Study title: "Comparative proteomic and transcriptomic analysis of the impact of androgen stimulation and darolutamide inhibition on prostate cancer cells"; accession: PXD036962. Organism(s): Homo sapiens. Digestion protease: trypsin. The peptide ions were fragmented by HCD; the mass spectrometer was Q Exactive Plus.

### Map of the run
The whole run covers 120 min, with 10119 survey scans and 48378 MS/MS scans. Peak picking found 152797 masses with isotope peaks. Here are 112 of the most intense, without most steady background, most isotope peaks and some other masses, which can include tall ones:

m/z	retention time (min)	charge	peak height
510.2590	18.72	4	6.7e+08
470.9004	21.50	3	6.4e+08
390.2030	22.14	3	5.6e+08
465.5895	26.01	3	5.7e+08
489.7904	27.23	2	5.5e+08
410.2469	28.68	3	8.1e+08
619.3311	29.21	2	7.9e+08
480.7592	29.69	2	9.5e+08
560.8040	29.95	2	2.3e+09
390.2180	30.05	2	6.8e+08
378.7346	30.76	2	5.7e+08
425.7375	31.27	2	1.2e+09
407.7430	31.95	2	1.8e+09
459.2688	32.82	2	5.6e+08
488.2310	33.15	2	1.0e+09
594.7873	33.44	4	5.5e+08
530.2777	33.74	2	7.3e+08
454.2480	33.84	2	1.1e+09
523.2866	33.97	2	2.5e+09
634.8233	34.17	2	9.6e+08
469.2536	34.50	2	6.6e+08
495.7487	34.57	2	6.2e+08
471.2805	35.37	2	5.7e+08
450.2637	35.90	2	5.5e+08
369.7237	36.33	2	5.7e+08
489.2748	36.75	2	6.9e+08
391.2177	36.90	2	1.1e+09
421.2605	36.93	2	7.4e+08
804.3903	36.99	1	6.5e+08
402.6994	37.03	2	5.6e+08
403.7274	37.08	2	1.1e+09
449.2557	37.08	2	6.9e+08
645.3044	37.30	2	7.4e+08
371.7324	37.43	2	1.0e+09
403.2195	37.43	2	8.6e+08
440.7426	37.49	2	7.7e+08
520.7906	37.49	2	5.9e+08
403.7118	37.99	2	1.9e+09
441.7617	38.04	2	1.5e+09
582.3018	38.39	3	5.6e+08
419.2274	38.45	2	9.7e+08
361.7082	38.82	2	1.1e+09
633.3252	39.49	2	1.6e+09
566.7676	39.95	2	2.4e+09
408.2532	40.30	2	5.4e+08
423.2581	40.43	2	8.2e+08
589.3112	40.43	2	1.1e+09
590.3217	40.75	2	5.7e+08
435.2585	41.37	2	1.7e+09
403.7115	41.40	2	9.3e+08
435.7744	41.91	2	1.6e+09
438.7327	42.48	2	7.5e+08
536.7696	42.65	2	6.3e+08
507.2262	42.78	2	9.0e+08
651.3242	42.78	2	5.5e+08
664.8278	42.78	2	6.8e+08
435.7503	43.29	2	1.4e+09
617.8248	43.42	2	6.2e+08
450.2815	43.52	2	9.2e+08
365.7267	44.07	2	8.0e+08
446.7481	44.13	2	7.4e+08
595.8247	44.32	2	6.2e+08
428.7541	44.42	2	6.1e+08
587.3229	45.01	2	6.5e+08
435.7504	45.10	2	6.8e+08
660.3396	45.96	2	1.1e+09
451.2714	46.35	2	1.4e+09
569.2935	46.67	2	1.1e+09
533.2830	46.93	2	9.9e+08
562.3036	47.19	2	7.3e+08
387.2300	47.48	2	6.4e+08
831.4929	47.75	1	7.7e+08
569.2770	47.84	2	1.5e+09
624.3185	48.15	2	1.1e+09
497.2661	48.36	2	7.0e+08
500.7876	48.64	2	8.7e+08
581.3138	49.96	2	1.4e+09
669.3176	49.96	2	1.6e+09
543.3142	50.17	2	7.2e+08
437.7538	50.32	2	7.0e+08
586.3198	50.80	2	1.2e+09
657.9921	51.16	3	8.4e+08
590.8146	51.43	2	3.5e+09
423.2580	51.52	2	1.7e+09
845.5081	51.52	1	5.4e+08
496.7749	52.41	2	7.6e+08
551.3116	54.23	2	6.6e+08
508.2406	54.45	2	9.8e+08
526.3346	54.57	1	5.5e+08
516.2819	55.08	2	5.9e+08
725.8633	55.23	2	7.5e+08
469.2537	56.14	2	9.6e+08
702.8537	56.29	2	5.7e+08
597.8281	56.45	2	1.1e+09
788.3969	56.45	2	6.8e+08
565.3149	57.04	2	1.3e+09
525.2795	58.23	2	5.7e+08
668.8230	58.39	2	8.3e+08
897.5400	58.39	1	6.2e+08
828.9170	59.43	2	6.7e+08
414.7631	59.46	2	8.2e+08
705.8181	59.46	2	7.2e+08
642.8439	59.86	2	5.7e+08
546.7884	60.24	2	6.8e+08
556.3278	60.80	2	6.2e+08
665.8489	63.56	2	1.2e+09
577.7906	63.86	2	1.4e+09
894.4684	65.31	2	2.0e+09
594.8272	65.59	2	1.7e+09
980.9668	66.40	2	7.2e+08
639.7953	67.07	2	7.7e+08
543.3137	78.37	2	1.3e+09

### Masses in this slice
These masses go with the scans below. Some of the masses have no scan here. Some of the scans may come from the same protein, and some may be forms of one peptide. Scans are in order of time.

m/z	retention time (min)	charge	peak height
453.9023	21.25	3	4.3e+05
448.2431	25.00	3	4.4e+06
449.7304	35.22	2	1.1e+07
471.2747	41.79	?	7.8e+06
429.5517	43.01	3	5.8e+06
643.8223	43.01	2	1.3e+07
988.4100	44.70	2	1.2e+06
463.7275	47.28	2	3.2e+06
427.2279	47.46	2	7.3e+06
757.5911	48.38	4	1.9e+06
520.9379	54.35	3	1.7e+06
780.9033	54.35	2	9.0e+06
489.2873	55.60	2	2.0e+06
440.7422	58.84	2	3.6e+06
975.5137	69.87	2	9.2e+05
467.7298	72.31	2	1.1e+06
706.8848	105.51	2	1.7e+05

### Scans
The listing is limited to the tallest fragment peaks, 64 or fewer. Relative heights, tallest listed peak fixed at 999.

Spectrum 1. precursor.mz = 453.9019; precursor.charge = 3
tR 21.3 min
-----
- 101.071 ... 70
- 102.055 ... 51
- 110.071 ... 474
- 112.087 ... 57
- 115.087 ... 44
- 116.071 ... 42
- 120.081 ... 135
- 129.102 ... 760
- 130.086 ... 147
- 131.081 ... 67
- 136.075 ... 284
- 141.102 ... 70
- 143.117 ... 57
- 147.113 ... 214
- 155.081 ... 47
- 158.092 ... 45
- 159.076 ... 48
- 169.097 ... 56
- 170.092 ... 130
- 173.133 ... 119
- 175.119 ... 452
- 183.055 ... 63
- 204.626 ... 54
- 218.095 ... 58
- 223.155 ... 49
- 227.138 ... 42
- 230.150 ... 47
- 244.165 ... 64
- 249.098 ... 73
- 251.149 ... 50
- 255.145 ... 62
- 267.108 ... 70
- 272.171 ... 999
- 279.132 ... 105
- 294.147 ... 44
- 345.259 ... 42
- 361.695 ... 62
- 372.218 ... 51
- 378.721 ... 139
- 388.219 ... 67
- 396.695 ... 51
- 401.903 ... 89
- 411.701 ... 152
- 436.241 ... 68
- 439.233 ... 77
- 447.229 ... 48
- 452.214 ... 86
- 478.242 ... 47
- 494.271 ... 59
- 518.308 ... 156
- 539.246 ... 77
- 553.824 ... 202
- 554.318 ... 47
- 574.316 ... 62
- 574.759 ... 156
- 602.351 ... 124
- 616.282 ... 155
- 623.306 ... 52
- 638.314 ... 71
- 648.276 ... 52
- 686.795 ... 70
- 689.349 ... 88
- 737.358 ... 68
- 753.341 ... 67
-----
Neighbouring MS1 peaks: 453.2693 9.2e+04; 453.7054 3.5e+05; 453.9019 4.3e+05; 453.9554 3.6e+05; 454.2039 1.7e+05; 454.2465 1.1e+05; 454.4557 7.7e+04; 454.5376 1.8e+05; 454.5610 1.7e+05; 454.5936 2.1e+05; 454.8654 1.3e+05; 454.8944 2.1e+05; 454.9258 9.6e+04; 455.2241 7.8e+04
Identified fragments: y(1)-H2O (129.102), H immonium (110.071), y(1) (147.113), y(1)-NH3 (130.086), y(4) (452.214), y(6) (638.314), y(7) (753.341), y(4)-CH4SO (388.219), y(6)-CH4SO (574.316), b(6)++ (361.695), b(4) (494.271), y(4)-NH3++ (218.095), b(7)-NH3++ (396.695), E immonium (102.055), y(2)-CH4SO (230.150), y(2) (294.147)
Peptide: VKEHIN[Deamidated]SVSAM[Oxidation]K
Match confidence: leaning
Other contenders: n/a

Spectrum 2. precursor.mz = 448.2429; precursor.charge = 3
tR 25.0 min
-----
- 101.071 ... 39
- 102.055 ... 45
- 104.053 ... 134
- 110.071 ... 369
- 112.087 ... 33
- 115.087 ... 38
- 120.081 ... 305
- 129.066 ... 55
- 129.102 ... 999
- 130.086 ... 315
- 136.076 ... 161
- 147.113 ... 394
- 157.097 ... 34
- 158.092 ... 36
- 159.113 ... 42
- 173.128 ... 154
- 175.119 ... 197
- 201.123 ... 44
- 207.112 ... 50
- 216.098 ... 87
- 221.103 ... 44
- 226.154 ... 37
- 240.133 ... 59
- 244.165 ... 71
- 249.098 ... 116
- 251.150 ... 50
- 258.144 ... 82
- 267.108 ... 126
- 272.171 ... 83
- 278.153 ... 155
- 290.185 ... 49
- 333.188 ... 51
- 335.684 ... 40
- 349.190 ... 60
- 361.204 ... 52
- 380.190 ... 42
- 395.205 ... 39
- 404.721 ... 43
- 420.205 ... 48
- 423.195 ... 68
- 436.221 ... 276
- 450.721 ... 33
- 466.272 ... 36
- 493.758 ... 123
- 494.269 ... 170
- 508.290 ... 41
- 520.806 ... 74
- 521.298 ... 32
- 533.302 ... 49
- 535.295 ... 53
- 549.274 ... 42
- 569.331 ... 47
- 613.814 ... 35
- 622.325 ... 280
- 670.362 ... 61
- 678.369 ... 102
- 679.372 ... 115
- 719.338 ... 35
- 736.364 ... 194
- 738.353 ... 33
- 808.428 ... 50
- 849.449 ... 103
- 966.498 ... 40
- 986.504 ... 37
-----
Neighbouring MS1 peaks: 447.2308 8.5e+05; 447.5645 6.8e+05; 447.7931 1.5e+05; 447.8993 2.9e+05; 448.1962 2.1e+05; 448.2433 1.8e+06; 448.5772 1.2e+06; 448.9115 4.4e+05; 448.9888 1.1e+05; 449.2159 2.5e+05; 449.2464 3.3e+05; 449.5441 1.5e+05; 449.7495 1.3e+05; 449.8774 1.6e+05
Identified fragments: y(1)-H2O (129.102), y(1) (147.113), H immonium (110.071), y(1)-NH3 (130.086), y(6) (622.325), y(4) (436.221), y(7) (736.364), b(4) (494.269), y(2) (278.153), M immonium (104.053), EH internal (267.108), y(9)++ (493.758), EH-H2O internal (249.098), y(8) (849.449), KE internal (258.144), y(3) (349.190), KE-H2O internal (240.133), y(5) (535.295), b(6)++ (361.204), b(7) (808.428), HI internal (251.150), E immonium (102.055), b(7)++ (404.721), y(10)-H2O++ (549.274), EHI internal (380.190), KEHI internal (508.290), KEH internal (395.205), y(9) (986.504), y(11)-NH3++ (613.814), y(7)-NH3 (719.338)
Peptide: VKEHINSVSAMK
Match confidence: confident
Other contenders: n/a

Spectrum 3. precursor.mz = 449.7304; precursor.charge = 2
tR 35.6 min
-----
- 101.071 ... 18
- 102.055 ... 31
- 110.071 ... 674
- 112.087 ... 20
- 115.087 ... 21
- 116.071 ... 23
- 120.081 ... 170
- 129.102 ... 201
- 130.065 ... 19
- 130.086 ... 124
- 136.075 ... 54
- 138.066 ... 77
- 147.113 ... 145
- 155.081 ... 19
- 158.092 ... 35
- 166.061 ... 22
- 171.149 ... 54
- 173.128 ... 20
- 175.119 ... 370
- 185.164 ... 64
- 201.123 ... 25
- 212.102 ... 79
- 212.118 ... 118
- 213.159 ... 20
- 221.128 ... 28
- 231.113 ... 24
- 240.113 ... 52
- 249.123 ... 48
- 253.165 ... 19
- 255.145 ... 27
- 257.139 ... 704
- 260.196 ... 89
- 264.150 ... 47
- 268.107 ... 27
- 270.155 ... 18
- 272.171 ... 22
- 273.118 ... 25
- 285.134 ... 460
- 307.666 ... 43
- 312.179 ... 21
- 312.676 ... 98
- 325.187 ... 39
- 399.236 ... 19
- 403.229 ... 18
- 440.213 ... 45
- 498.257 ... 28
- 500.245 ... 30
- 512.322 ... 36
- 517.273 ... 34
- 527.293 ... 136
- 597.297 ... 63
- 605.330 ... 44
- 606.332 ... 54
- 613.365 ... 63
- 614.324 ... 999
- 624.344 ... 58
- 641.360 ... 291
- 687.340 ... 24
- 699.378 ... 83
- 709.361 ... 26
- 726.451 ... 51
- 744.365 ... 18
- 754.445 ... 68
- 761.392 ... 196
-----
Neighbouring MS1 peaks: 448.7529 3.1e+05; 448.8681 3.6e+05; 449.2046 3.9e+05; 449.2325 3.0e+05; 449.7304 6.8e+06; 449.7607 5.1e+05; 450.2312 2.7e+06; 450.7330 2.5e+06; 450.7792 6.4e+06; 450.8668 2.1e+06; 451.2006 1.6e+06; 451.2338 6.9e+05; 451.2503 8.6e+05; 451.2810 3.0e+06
Identified fragments: y(5) (614.324), a(2) (257.139), H immonium (110.071), b(2) (285.134), y(1) (175.119), y(6) (761.392), F immonium (120.081), PN internal (212.102), y(5)-NH3 (597.297), PNID internal (440.213), y(5)++ (307.666), PNI internal (325.187), y(1)-NH3 (158.092), y(4) (517.273), y(4)-NH3 (500.245), y(2)-NH3 (273.118), R-NH3 immonium (112.087), y(3) (403.229), y(6)-NH3 (744.365)
Peptide: HFPNIDR
Match confidence: confident
Other contenders: n/a

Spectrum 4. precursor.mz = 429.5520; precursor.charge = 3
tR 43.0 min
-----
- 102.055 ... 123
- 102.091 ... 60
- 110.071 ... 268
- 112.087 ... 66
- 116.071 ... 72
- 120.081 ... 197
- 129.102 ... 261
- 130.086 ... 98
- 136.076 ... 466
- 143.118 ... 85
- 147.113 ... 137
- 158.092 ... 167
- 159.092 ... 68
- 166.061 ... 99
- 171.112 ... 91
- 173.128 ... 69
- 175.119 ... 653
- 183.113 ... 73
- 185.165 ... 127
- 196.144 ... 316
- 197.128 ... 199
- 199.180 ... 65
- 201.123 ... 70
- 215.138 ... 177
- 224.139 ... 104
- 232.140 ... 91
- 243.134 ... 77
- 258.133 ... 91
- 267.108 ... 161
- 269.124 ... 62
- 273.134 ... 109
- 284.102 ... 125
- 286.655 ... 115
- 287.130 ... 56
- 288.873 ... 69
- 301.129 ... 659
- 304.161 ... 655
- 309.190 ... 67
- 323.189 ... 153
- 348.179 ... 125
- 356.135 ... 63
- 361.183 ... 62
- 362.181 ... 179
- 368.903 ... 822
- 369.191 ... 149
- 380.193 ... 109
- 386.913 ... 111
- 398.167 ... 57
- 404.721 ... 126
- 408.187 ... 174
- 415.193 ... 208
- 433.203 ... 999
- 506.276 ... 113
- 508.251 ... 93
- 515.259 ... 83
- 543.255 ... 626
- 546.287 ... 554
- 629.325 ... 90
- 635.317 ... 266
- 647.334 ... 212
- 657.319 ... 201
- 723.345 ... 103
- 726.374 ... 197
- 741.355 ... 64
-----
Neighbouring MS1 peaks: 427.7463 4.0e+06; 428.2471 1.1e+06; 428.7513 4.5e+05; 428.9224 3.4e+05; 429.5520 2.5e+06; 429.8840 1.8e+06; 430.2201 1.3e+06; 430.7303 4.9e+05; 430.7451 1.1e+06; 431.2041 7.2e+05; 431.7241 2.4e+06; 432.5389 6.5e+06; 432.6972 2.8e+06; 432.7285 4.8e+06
Identified fragments: y(3) (433.203), b(2) (301.129), y(2) (304.161), y(1) (175.119), b(4) (543.255), y(4) (546.287), Y immonium (136.076), H immonium (110.071), y(5) (647.334), y(3)-H2O (415.193), TL-H2O internal (197.128), y(6)-H2O (726.374), HEL-H2O internal (362.181), TL internal (215.138), y(1)-NH3 (158.092), HE internal (267.108), E immonium (102.055), HEL internal (380.193), a(2) (273.134), b(6)-H2O (723.345), y(5)-H2O (629.325), a(4) (515.259), EL internal (243.134), R-NH3 immonium (112.087), b(6) (741.355)
Peptide: YHELPTLEER
Match confidence: confident
Other contenders: n/a

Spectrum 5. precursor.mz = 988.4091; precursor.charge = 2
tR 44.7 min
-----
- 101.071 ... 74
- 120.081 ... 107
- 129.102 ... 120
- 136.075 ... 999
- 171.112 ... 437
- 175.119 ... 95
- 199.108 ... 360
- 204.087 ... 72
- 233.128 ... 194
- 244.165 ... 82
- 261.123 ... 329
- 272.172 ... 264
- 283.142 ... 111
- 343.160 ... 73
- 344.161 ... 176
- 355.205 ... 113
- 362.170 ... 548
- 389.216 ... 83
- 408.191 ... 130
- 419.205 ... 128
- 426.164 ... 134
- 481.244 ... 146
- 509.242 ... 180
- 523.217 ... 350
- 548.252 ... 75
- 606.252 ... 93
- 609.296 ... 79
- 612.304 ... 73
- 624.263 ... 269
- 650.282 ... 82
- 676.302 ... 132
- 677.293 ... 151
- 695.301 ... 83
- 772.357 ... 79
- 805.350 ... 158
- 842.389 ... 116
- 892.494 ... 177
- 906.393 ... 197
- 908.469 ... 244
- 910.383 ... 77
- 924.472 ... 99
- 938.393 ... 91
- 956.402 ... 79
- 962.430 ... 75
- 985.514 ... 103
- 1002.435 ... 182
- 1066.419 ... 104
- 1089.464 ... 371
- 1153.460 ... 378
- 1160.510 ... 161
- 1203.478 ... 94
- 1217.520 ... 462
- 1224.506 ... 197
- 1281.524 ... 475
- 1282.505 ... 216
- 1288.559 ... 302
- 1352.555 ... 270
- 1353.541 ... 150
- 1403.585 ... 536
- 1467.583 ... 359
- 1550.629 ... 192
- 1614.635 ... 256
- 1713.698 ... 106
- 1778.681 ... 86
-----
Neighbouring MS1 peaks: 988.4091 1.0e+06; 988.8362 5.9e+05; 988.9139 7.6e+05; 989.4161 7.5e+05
Identified fragments: Y immonium (136.075), b(3) (362.170), y(13)-CH4SO (1403.585), y(11) (1281.524), y(11)-CH4SO (1217.520), a(2) (171.112), y(9) (1153.460), y(9)-CH4SO (1089.464), b(2) (199.108), y(13) (1467.583), PYFD internal (523.217), PY internal (261.123), y(12)-CH4SO (1288.559), y(12) (1352.555), b(5) (624.263), y(2) (272.172), y(14) (1614.635), b(12)-H2O (1282.505), y(10) (1224.506), y(7) (906.393), PY-CO internal (233.128), y(8)-CH4SO (1002.435), b(4) (509.242), b(3)-H2O (344.161), y(6) (805.350), b(6)-H2O (677.293), a(4) (481.244), YFD internal (426.164), y(5) (676.302), PYF internal (408.191), y(3) (419.205), y(3)-CH4SO (355.205), F immonium (120.081), y(8) (1066.419), y(1) (175.119), b(5)-H2O (606.252), b(6) (695.301), b(9) (910.383), y(4) (548.252), Q immonium (101.071)
Peptide: TPYFDAGASC[Carbamidomethyl]TEQEM[Oxidation]PR
Match confidence: confident
Other contenders: n/a

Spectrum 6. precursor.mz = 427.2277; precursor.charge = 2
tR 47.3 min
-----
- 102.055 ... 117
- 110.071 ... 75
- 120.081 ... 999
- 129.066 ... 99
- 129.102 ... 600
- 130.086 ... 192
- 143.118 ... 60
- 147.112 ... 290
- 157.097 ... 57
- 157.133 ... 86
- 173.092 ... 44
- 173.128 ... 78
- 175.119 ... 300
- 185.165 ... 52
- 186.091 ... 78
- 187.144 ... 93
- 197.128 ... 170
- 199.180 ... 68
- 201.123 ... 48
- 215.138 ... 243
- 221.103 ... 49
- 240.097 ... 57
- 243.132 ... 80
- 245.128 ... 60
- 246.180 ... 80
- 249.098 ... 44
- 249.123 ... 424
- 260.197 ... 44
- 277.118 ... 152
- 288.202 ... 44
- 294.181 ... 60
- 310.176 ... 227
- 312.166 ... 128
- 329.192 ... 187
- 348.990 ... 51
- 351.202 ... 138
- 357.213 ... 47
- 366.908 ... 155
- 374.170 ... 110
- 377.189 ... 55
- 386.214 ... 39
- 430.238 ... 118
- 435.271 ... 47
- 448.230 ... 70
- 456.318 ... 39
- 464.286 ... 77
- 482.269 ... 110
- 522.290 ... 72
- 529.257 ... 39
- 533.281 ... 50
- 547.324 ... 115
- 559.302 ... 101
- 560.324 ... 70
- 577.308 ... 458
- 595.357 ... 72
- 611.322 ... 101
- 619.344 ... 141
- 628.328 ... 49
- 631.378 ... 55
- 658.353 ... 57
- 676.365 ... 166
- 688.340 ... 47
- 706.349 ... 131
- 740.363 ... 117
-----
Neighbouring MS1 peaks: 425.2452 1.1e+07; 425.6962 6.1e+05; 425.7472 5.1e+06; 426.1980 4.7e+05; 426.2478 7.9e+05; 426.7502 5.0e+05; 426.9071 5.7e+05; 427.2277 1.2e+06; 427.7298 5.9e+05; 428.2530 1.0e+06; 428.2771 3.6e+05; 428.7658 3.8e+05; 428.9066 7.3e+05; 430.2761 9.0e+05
Identified fragments: F immonium (120.081), y(1)-H2O (129.102), y(1) (147.112), a(2) (215.138), y(1)-NH3 (130.086), y(6)-CH4SO (676.365), y(3) (351.202), E immonium (102.055), y(6) (740.363), y(5)-CH4SO (547.324), y(5) (611.322), b(2) (243.132), y(4) (464.286), y(2) (294.181)
Peptide: LEM[Oxidation]IGFK
Match confidence: confident
Other contenders: n/a

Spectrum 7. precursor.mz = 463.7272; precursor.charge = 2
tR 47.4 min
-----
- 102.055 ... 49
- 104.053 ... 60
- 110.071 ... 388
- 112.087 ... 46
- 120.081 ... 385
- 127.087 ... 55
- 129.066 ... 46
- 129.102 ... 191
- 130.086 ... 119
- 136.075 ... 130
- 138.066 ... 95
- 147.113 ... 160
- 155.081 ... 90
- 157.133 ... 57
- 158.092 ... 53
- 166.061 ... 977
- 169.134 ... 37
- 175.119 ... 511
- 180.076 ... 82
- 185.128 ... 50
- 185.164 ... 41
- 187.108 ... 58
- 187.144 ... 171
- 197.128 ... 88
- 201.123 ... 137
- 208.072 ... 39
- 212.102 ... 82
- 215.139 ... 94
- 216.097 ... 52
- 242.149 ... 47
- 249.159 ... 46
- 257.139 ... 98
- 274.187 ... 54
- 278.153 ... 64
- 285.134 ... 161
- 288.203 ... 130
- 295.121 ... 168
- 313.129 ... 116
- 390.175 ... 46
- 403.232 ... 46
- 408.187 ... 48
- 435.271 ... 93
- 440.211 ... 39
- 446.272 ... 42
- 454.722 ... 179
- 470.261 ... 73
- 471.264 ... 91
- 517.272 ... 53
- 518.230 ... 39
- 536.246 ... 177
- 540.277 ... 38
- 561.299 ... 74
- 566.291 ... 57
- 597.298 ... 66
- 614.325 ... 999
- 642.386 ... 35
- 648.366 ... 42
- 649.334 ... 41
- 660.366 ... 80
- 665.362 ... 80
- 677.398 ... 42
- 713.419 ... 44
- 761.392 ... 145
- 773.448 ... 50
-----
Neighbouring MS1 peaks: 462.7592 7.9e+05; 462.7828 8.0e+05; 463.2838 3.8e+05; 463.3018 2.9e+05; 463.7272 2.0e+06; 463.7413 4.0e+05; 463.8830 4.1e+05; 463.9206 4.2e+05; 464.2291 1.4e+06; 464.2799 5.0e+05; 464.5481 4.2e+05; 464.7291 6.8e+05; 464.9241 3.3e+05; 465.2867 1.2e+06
Relative to scan 3, the neutral mass is about 27.99 Da heavier. Recurring here: scan 3's y(1), y(3), y(4), y(5) and y(6). Moved by the same mass: that scan's b(2) to 313.129.
Identified fragments: y(5) (614.325), b(1) (166.061), y(1) (175.119), H immonium (110.071), F immonium (120.081), parent-H2O++ (454.722), b(2)-H2O (295.121), a(2) (285.134), y(6) (761.392), b(2) (313.129), a(1) (138.066), PN internal (212.102), y(5)-NH3 (597.298), y(4) (517.272), y(1)-NH3 (158.092), y(3) (403.232), R-NH3 immonium (112.087), PNID internal (440.211)
Peptide: [Formyl]-HFPNIDR
Match confidence: fairly confident
Other contenders: n/a

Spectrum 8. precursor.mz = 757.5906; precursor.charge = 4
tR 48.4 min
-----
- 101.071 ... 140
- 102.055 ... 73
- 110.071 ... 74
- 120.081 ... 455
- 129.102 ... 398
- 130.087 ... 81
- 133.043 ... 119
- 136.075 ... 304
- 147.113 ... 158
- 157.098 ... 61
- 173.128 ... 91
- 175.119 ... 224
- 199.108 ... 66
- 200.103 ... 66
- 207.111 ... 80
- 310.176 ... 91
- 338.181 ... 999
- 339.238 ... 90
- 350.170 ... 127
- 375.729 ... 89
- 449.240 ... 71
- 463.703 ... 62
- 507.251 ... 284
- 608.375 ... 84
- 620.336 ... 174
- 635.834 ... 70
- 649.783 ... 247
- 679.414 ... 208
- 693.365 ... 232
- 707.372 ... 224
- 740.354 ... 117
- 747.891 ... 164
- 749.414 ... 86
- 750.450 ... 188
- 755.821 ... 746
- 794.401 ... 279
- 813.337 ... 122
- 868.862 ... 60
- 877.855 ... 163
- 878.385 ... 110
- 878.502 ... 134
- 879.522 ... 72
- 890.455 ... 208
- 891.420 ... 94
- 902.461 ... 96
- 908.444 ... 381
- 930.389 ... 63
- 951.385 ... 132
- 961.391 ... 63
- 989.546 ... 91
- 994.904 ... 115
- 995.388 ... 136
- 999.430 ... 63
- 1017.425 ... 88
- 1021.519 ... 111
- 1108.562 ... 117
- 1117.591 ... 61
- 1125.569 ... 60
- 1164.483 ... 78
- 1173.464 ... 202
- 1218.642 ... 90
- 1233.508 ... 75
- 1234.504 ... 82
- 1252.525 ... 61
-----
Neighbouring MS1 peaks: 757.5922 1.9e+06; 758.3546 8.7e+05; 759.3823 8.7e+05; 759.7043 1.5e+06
Identified fragments: y(2) (338.181), y(13)++ (755.821), F immonium (120.081), Y immonium (136.075), y(11)++ (649.783), y(1) (175.119), b(7) (679.414), b(8) (750.450), y(15)++ (877.855), Q immonium (101.071), b(9) (878.502), y(16)++ (951.385), y(14)++ (813.337), C(cam) immonium (133.043), y(17)++ (994.904), b(10)-NH3 (1021.519), b(3) (339.238), b(8)++ (375.729), b(6) (608.375), E immonium (102.055), AQ internal (200.103), PT internal (199.108), y(7)++ (463.703), b(11) (1125.569)
Peptide: KPLPTAAAQC[Carbamidomethyl]SFEDPDSAVDDRDSDYR via the M+1 peak
Match confidence: confident
Other contenders: n/a

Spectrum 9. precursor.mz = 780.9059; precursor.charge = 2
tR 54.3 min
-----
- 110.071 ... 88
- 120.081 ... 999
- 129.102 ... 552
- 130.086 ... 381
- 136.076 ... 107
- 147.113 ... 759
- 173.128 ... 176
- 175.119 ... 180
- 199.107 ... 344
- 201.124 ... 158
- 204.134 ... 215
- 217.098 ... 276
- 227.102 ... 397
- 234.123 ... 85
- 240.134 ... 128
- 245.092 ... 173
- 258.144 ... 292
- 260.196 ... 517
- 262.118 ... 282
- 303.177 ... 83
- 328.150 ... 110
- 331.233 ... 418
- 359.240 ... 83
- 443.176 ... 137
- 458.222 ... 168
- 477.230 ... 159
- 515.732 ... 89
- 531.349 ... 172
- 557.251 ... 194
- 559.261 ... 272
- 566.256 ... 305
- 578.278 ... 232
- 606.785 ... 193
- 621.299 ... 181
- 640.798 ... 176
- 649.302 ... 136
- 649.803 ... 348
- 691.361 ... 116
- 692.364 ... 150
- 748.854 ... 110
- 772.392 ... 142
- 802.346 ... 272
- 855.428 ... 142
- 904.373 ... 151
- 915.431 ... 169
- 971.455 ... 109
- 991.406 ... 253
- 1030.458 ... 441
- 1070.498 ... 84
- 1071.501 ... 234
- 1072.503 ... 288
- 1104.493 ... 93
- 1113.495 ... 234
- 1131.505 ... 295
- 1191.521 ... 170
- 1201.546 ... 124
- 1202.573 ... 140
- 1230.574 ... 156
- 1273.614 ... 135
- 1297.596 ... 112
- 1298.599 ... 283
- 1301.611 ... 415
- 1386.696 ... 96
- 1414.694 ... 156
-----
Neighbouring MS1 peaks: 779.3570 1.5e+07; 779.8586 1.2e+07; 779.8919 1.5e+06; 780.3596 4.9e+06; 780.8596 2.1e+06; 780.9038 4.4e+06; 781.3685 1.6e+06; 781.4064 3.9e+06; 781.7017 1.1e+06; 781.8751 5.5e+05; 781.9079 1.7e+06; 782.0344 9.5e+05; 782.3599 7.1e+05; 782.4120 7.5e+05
Identified fragments: y(1) (147.113), y(1)-H2O (129.102), y(2) (260.196), b(8) (1030.458), y(3) (331.233), b(11) (1301.611), y(1)-NH3 (130.086), b(9)++ (566.256), b(9) (1131.505), b(6) (802.346), b(4) (559.261), b(9)-H2O (1113.495), b(9)-H2O++ (557.251), b(10)-H2O++ (606.785), y(5) (531.349), b(7) (915.431), b(7)++ (458.222), b(10) (1230.574), b(12) (1414.694), parent-NH3++ (772.392), a(10) (1202.573), a(11) (1273.614), y(12)-H2O (1386.696), b(8)++ (515.732)
Peptide: RWTDENIDTVALK
Match confidence: confident
Other contenders: n/a
Probably mixed in: FNPETDYLTGTDGK/2 at m/z 779.36, with y(2) (204.134), b(2) (262.118), y(5) (477.230), y(6) (578.278), y(7) (691.361), y(10) (1070.498)

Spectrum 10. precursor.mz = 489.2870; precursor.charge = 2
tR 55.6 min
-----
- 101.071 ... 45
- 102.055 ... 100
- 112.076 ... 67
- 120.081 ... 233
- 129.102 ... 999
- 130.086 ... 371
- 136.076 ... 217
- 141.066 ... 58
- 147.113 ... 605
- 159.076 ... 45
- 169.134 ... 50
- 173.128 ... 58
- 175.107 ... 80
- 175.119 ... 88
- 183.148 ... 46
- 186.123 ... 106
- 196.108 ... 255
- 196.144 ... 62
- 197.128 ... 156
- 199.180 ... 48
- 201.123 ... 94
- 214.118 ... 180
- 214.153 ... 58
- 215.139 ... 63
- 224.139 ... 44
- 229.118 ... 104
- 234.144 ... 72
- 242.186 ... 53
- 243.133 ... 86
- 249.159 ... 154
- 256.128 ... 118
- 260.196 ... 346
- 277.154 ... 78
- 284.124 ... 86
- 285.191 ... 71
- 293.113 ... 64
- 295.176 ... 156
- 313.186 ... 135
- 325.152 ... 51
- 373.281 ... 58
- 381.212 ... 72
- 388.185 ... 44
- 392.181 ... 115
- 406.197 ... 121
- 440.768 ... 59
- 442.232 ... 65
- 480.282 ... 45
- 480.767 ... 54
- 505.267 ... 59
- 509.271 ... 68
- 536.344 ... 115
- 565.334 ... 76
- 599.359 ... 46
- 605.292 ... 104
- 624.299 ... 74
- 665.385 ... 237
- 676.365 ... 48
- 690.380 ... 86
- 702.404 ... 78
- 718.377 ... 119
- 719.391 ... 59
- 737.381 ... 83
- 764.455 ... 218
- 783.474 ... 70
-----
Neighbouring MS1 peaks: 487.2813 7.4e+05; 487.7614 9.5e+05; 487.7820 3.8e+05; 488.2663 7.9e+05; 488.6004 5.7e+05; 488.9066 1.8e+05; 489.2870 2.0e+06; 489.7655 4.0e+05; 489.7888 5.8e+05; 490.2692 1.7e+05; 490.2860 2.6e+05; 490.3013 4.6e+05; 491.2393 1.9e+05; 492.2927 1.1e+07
Identified fragments: y(1)-H2O (129.102), y(1) (147.113), y(1)-NH3 (130.086), y(2) (260.196), b(2)-H2O (196.108), y(5) (665.385), y(6) (764.455), Y immonium (136.076), b(2) (214.118), b(3)-H2O (295.176), YL-CO internal (249.159), b(3) (313.186), EYL internal (406.197), b(6) (718.377), VEY internal (392.181), y(4) (536.344), a(2) (186.123), VE internal (229.118), b(5) (605.292), E immonium (102.055), VE-CO internal (201.123), a(6) (690.380), YL internal (277.154), a(3) (285.191), b(4) (442.232), EY internal (293.113), VEYL internal (505.267), y(3) (373.281), y(2)-H2O (242.186), parent-H2O++ (480.282), EYL-H2O internal (388.185)
Peptide: [Formyl]-GKVEYLLK
Match confidence: fairly confident
Other contenders: n/a

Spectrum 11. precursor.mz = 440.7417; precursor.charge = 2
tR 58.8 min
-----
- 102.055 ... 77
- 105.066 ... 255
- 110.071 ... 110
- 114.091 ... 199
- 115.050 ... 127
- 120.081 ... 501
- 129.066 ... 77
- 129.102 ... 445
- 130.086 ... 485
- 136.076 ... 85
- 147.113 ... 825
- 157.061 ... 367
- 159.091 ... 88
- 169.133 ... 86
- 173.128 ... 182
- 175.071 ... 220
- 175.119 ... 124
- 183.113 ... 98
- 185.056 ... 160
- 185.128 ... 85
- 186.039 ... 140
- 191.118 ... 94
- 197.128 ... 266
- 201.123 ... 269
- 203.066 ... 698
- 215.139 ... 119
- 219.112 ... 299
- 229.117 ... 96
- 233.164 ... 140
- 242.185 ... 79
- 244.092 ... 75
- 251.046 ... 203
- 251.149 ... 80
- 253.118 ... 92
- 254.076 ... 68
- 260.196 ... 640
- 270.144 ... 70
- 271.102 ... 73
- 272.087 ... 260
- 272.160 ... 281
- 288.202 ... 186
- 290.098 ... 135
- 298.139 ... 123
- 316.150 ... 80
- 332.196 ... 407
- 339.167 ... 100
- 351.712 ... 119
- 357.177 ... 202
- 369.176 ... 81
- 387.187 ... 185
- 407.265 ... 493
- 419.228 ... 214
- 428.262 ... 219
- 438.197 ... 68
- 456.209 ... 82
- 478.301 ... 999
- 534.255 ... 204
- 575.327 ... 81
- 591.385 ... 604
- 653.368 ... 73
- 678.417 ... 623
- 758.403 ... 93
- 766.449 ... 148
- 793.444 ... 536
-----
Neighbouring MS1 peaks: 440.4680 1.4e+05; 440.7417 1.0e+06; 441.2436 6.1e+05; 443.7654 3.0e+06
Identified fragments: y(4) (478.301), y(1) (147.113), b(2) (203.066), y(2) (260.196), y(6) (678.417), y(5) (591.385), y(7) (793.444), F immonium (120.081), y(3) (407.265), y(1)-NH3 (130.086), y(1)-H2O (129.102), LAF internal (332.196), AF internal (219.112), SLA internal (272.160), SL internal (201.123), b(3)-H2O (272.087), a(2) (175.071), SLAF internal (419.228), N[Deamidated]SLA internal (387.187), SL-CO internal (173.128), b(2)-H2O (185.056), b(2)-NH3 (186.039), b(3) (290.098), N[Deamidated]SL-H2O internal (298.139), SL-H2O internal (183.113), AF-CO internal (191.118), LA internal (185.128), b(5)-H2O (456.209), N[Deamidated]SL internal (316.150), y(2)-H2O (242.185)
Peptide: SN[Deamidated]SLAFIK
Match confidence: confident
Other contenders: n/a

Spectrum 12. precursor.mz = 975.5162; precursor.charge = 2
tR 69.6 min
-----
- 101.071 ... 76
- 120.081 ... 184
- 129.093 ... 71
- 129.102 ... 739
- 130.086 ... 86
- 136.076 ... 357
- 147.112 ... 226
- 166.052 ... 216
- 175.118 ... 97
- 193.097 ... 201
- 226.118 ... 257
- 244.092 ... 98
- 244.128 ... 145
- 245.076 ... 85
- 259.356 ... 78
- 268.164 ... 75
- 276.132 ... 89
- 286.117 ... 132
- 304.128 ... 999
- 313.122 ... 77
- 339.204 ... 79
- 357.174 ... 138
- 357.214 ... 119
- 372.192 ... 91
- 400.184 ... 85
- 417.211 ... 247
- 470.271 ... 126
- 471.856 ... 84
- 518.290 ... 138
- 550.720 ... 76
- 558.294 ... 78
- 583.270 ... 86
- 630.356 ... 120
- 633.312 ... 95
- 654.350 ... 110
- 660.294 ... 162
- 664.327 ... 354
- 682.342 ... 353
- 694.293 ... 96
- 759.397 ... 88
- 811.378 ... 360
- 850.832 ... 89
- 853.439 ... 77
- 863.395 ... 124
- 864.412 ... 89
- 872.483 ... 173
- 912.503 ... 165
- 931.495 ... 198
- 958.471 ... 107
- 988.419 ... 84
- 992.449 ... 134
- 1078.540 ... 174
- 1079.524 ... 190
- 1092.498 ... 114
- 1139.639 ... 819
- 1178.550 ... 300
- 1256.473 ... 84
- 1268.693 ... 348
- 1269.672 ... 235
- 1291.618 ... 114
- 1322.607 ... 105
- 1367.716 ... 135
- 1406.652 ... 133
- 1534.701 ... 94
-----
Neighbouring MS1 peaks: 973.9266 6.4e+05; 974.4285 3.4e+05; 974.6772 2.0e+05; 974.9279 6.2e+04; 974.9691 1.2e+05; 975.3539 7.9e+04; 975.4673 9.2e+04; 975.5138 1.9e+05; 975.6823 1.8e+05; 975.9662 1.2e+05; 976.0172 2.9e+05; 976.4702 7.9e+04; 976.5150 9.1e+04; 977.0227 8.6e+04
Identified fragments: y(11) (1139.639), y(1)-H2O (129.102), b(7) (811.378), b(6)-H2O (664.327), b(6) (682.342), y(12) (1268.693), y(1) (147.112), b(10) (1078.540), y(8) (872.483), y(6) (630.356), KVE internal (357.214), y(7) (759.397), b(5) (583.270), y(1)-NH3 (130.086), b(2) (245.076), LD[Dehydrated]K internal (339.204), Q immonium (101.071), PAV internal (268.164)
Peptide: EDLD[Dehydrated]KVEPAVIEAQNAVK
Match confidence: doubtful
Other contenders: n/a

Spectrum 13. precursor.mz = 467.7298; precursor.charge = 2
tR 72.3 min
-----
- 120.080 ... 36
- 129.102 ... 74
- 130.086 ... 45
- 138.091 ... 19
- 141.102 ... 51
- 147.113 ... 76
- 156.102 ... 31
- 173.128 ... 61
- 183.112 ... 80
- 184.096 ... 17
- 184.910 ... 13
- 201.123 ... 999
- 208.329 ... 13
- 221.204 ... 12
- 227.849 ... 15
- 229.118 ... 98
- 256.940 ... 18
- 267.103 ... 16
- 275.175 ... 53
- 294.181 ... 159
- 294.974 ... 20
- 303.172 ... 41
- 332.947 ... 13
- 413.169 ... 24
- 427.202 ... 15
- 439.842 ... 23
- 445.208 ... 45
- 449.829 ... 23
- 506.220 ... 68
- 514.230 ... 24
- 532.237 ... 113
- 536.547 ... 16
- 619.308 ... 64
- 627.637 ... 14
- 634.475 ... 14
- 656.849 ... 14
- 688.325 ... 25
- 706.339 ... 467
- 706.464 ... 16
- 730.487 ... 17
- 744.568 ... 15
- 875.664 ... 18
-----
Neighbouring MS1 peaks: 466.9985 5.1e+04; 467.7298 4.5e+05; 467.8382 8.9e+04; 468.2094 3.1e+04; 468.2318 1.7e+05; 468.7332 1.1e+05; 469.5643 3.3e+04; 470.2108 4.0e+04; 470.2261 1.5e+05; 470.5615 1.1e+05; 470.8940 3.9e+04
Identified fragments: a(2) (201.123), y(6) (706.339), y(2) (294.181), b(2) (229.118), y(1) (147.113), y(1)-H2O (129.102), y(4) (506.220), y(5) (619.308), y(1)-NH3 (130.086), F immonium (120.080), y(6)-H2O (688.325), SLD[Dehydrated]D internal (413.169)
Peptide: DLSLD[Dehydrated]DFK
Match confidence: tentative
Other contenders: DLSLDD[Dehydrated]FK (tentative)
Too few site-determining ions to place the modification firmly.

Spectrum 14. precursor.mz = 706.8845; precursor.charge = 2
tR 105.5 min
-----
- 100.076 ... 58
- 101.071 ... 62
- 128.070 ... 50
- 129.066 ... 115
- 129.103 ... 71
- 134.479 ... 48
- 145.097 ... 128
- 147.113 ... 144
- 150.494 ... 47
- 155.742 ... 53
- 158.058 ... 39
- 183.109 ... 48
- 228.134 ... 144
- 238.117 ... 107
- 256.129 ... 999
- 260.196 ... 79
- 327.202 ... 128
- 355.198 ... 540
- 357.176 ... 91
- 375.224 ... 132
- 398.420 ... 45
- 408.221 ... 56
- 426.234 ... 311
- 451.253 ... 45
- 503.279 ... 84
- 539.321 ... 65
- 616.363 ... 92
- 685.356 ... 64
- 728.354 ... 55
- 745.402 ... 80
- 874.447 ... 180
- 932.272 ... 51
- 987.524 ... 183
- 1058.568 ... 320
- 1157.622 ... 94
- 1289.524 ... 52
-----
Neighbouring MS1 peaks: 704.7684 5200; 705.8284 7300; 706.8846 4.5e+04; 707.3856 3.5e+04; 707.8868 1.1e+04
Identified fragments: b(2) (256.129), b(3) (355.198), y(9) (1058.568), b(4) (426.234), y(8) (987.524), y(7) (874.447), a(2) (228.134), y(1) (147.113), y(3) (375.224), a(3) (327.202), b(2)-H2O (238.117), y(10) (1157.622), y(5) (616.363), LQD internal (357.176), y(4) (503.279), y(6) (745.402), y(2) (260.196), y(1)-H2O (129.103), b(5) (539.321), Q immonium (101.071), a(1) (100.076), b(4)-H2O (408.221), b(1) (128.070)
Peptide: [Formyl]-VQVALEELQDLK
Match confidence: fairly confident
Other contenders: n/a

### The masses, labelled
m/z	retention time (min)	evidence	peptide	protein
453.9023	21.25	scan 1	VKEHIN[Deamidated]SVSAM[Oxidation]K (uncertain)	DYNC1H1, if the peptide is right
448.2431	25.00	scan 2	VKEHINSVSAMK	DYNC1H1
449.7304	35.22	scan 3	HFPNIDR	DYNC1H1
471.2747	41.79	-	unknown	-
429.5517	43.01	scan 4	YHELPTLEER	NECTIN2
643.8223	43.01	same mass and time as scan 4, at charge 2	YHELPTLEER	NECTIN2
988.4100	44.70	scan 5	TPYFDAGASC[Carbamidomethyl]TEQEM[Oxidation]PR	NECTIN2
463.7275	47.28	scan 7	[Formyl]-HFPNIDR	DYNC1H1
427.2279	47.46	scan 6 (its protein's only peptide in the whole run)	LEM[Oxidation]IGFK	COG2 (rests on one peptide)
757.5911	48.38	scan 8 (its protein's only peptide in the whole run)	KPLPTAAAQC[Carbamidomethyl]SFEDPDSAVDDRDSDYR via the M+1 peak	UNC13B (rests on one peptide)
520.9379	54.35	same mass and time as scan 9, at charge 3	RWTDENIDTVALK	DYNC1H1
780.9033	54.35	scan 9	RWTDENIDTVALK	DYNC1H1
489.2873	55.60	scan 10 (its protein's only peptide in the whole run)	[Formyl]-GKVEYLLK	CBX1 (rests on one peptide)
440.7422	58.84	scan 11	SN[Deamidated]SLAFIK	DYNC1H1
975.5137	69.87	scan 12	EDLD[Dehydrated]KVEPAVIEAQNAVK (only a guess)	DYNC1H1, if the peptide is right
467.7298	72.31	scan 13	DLSLD[Dehydrated]DFK (site uncertain)	PRDX3
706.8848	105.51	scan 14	[Formyl]-VQVALEELQDLK	DYNC1H1

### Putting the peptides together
- Scans 2, 3, 7, 9, 11 and 14: 5 peptides of Cytoplasmic dynein 1 heavy chain 1 (DYNC1H1, Q14204). These scans cover residues 113-120, 1319-1330, 1497-1508 and 2844-2863 of its 4646 residues. Scans 1 and 12 may belong here too.
- Scans 4 and 5: 2 peptides of Nectin-2 (NECTIN2, Q92692). These scans cover residues 437-463 of its 538 residues.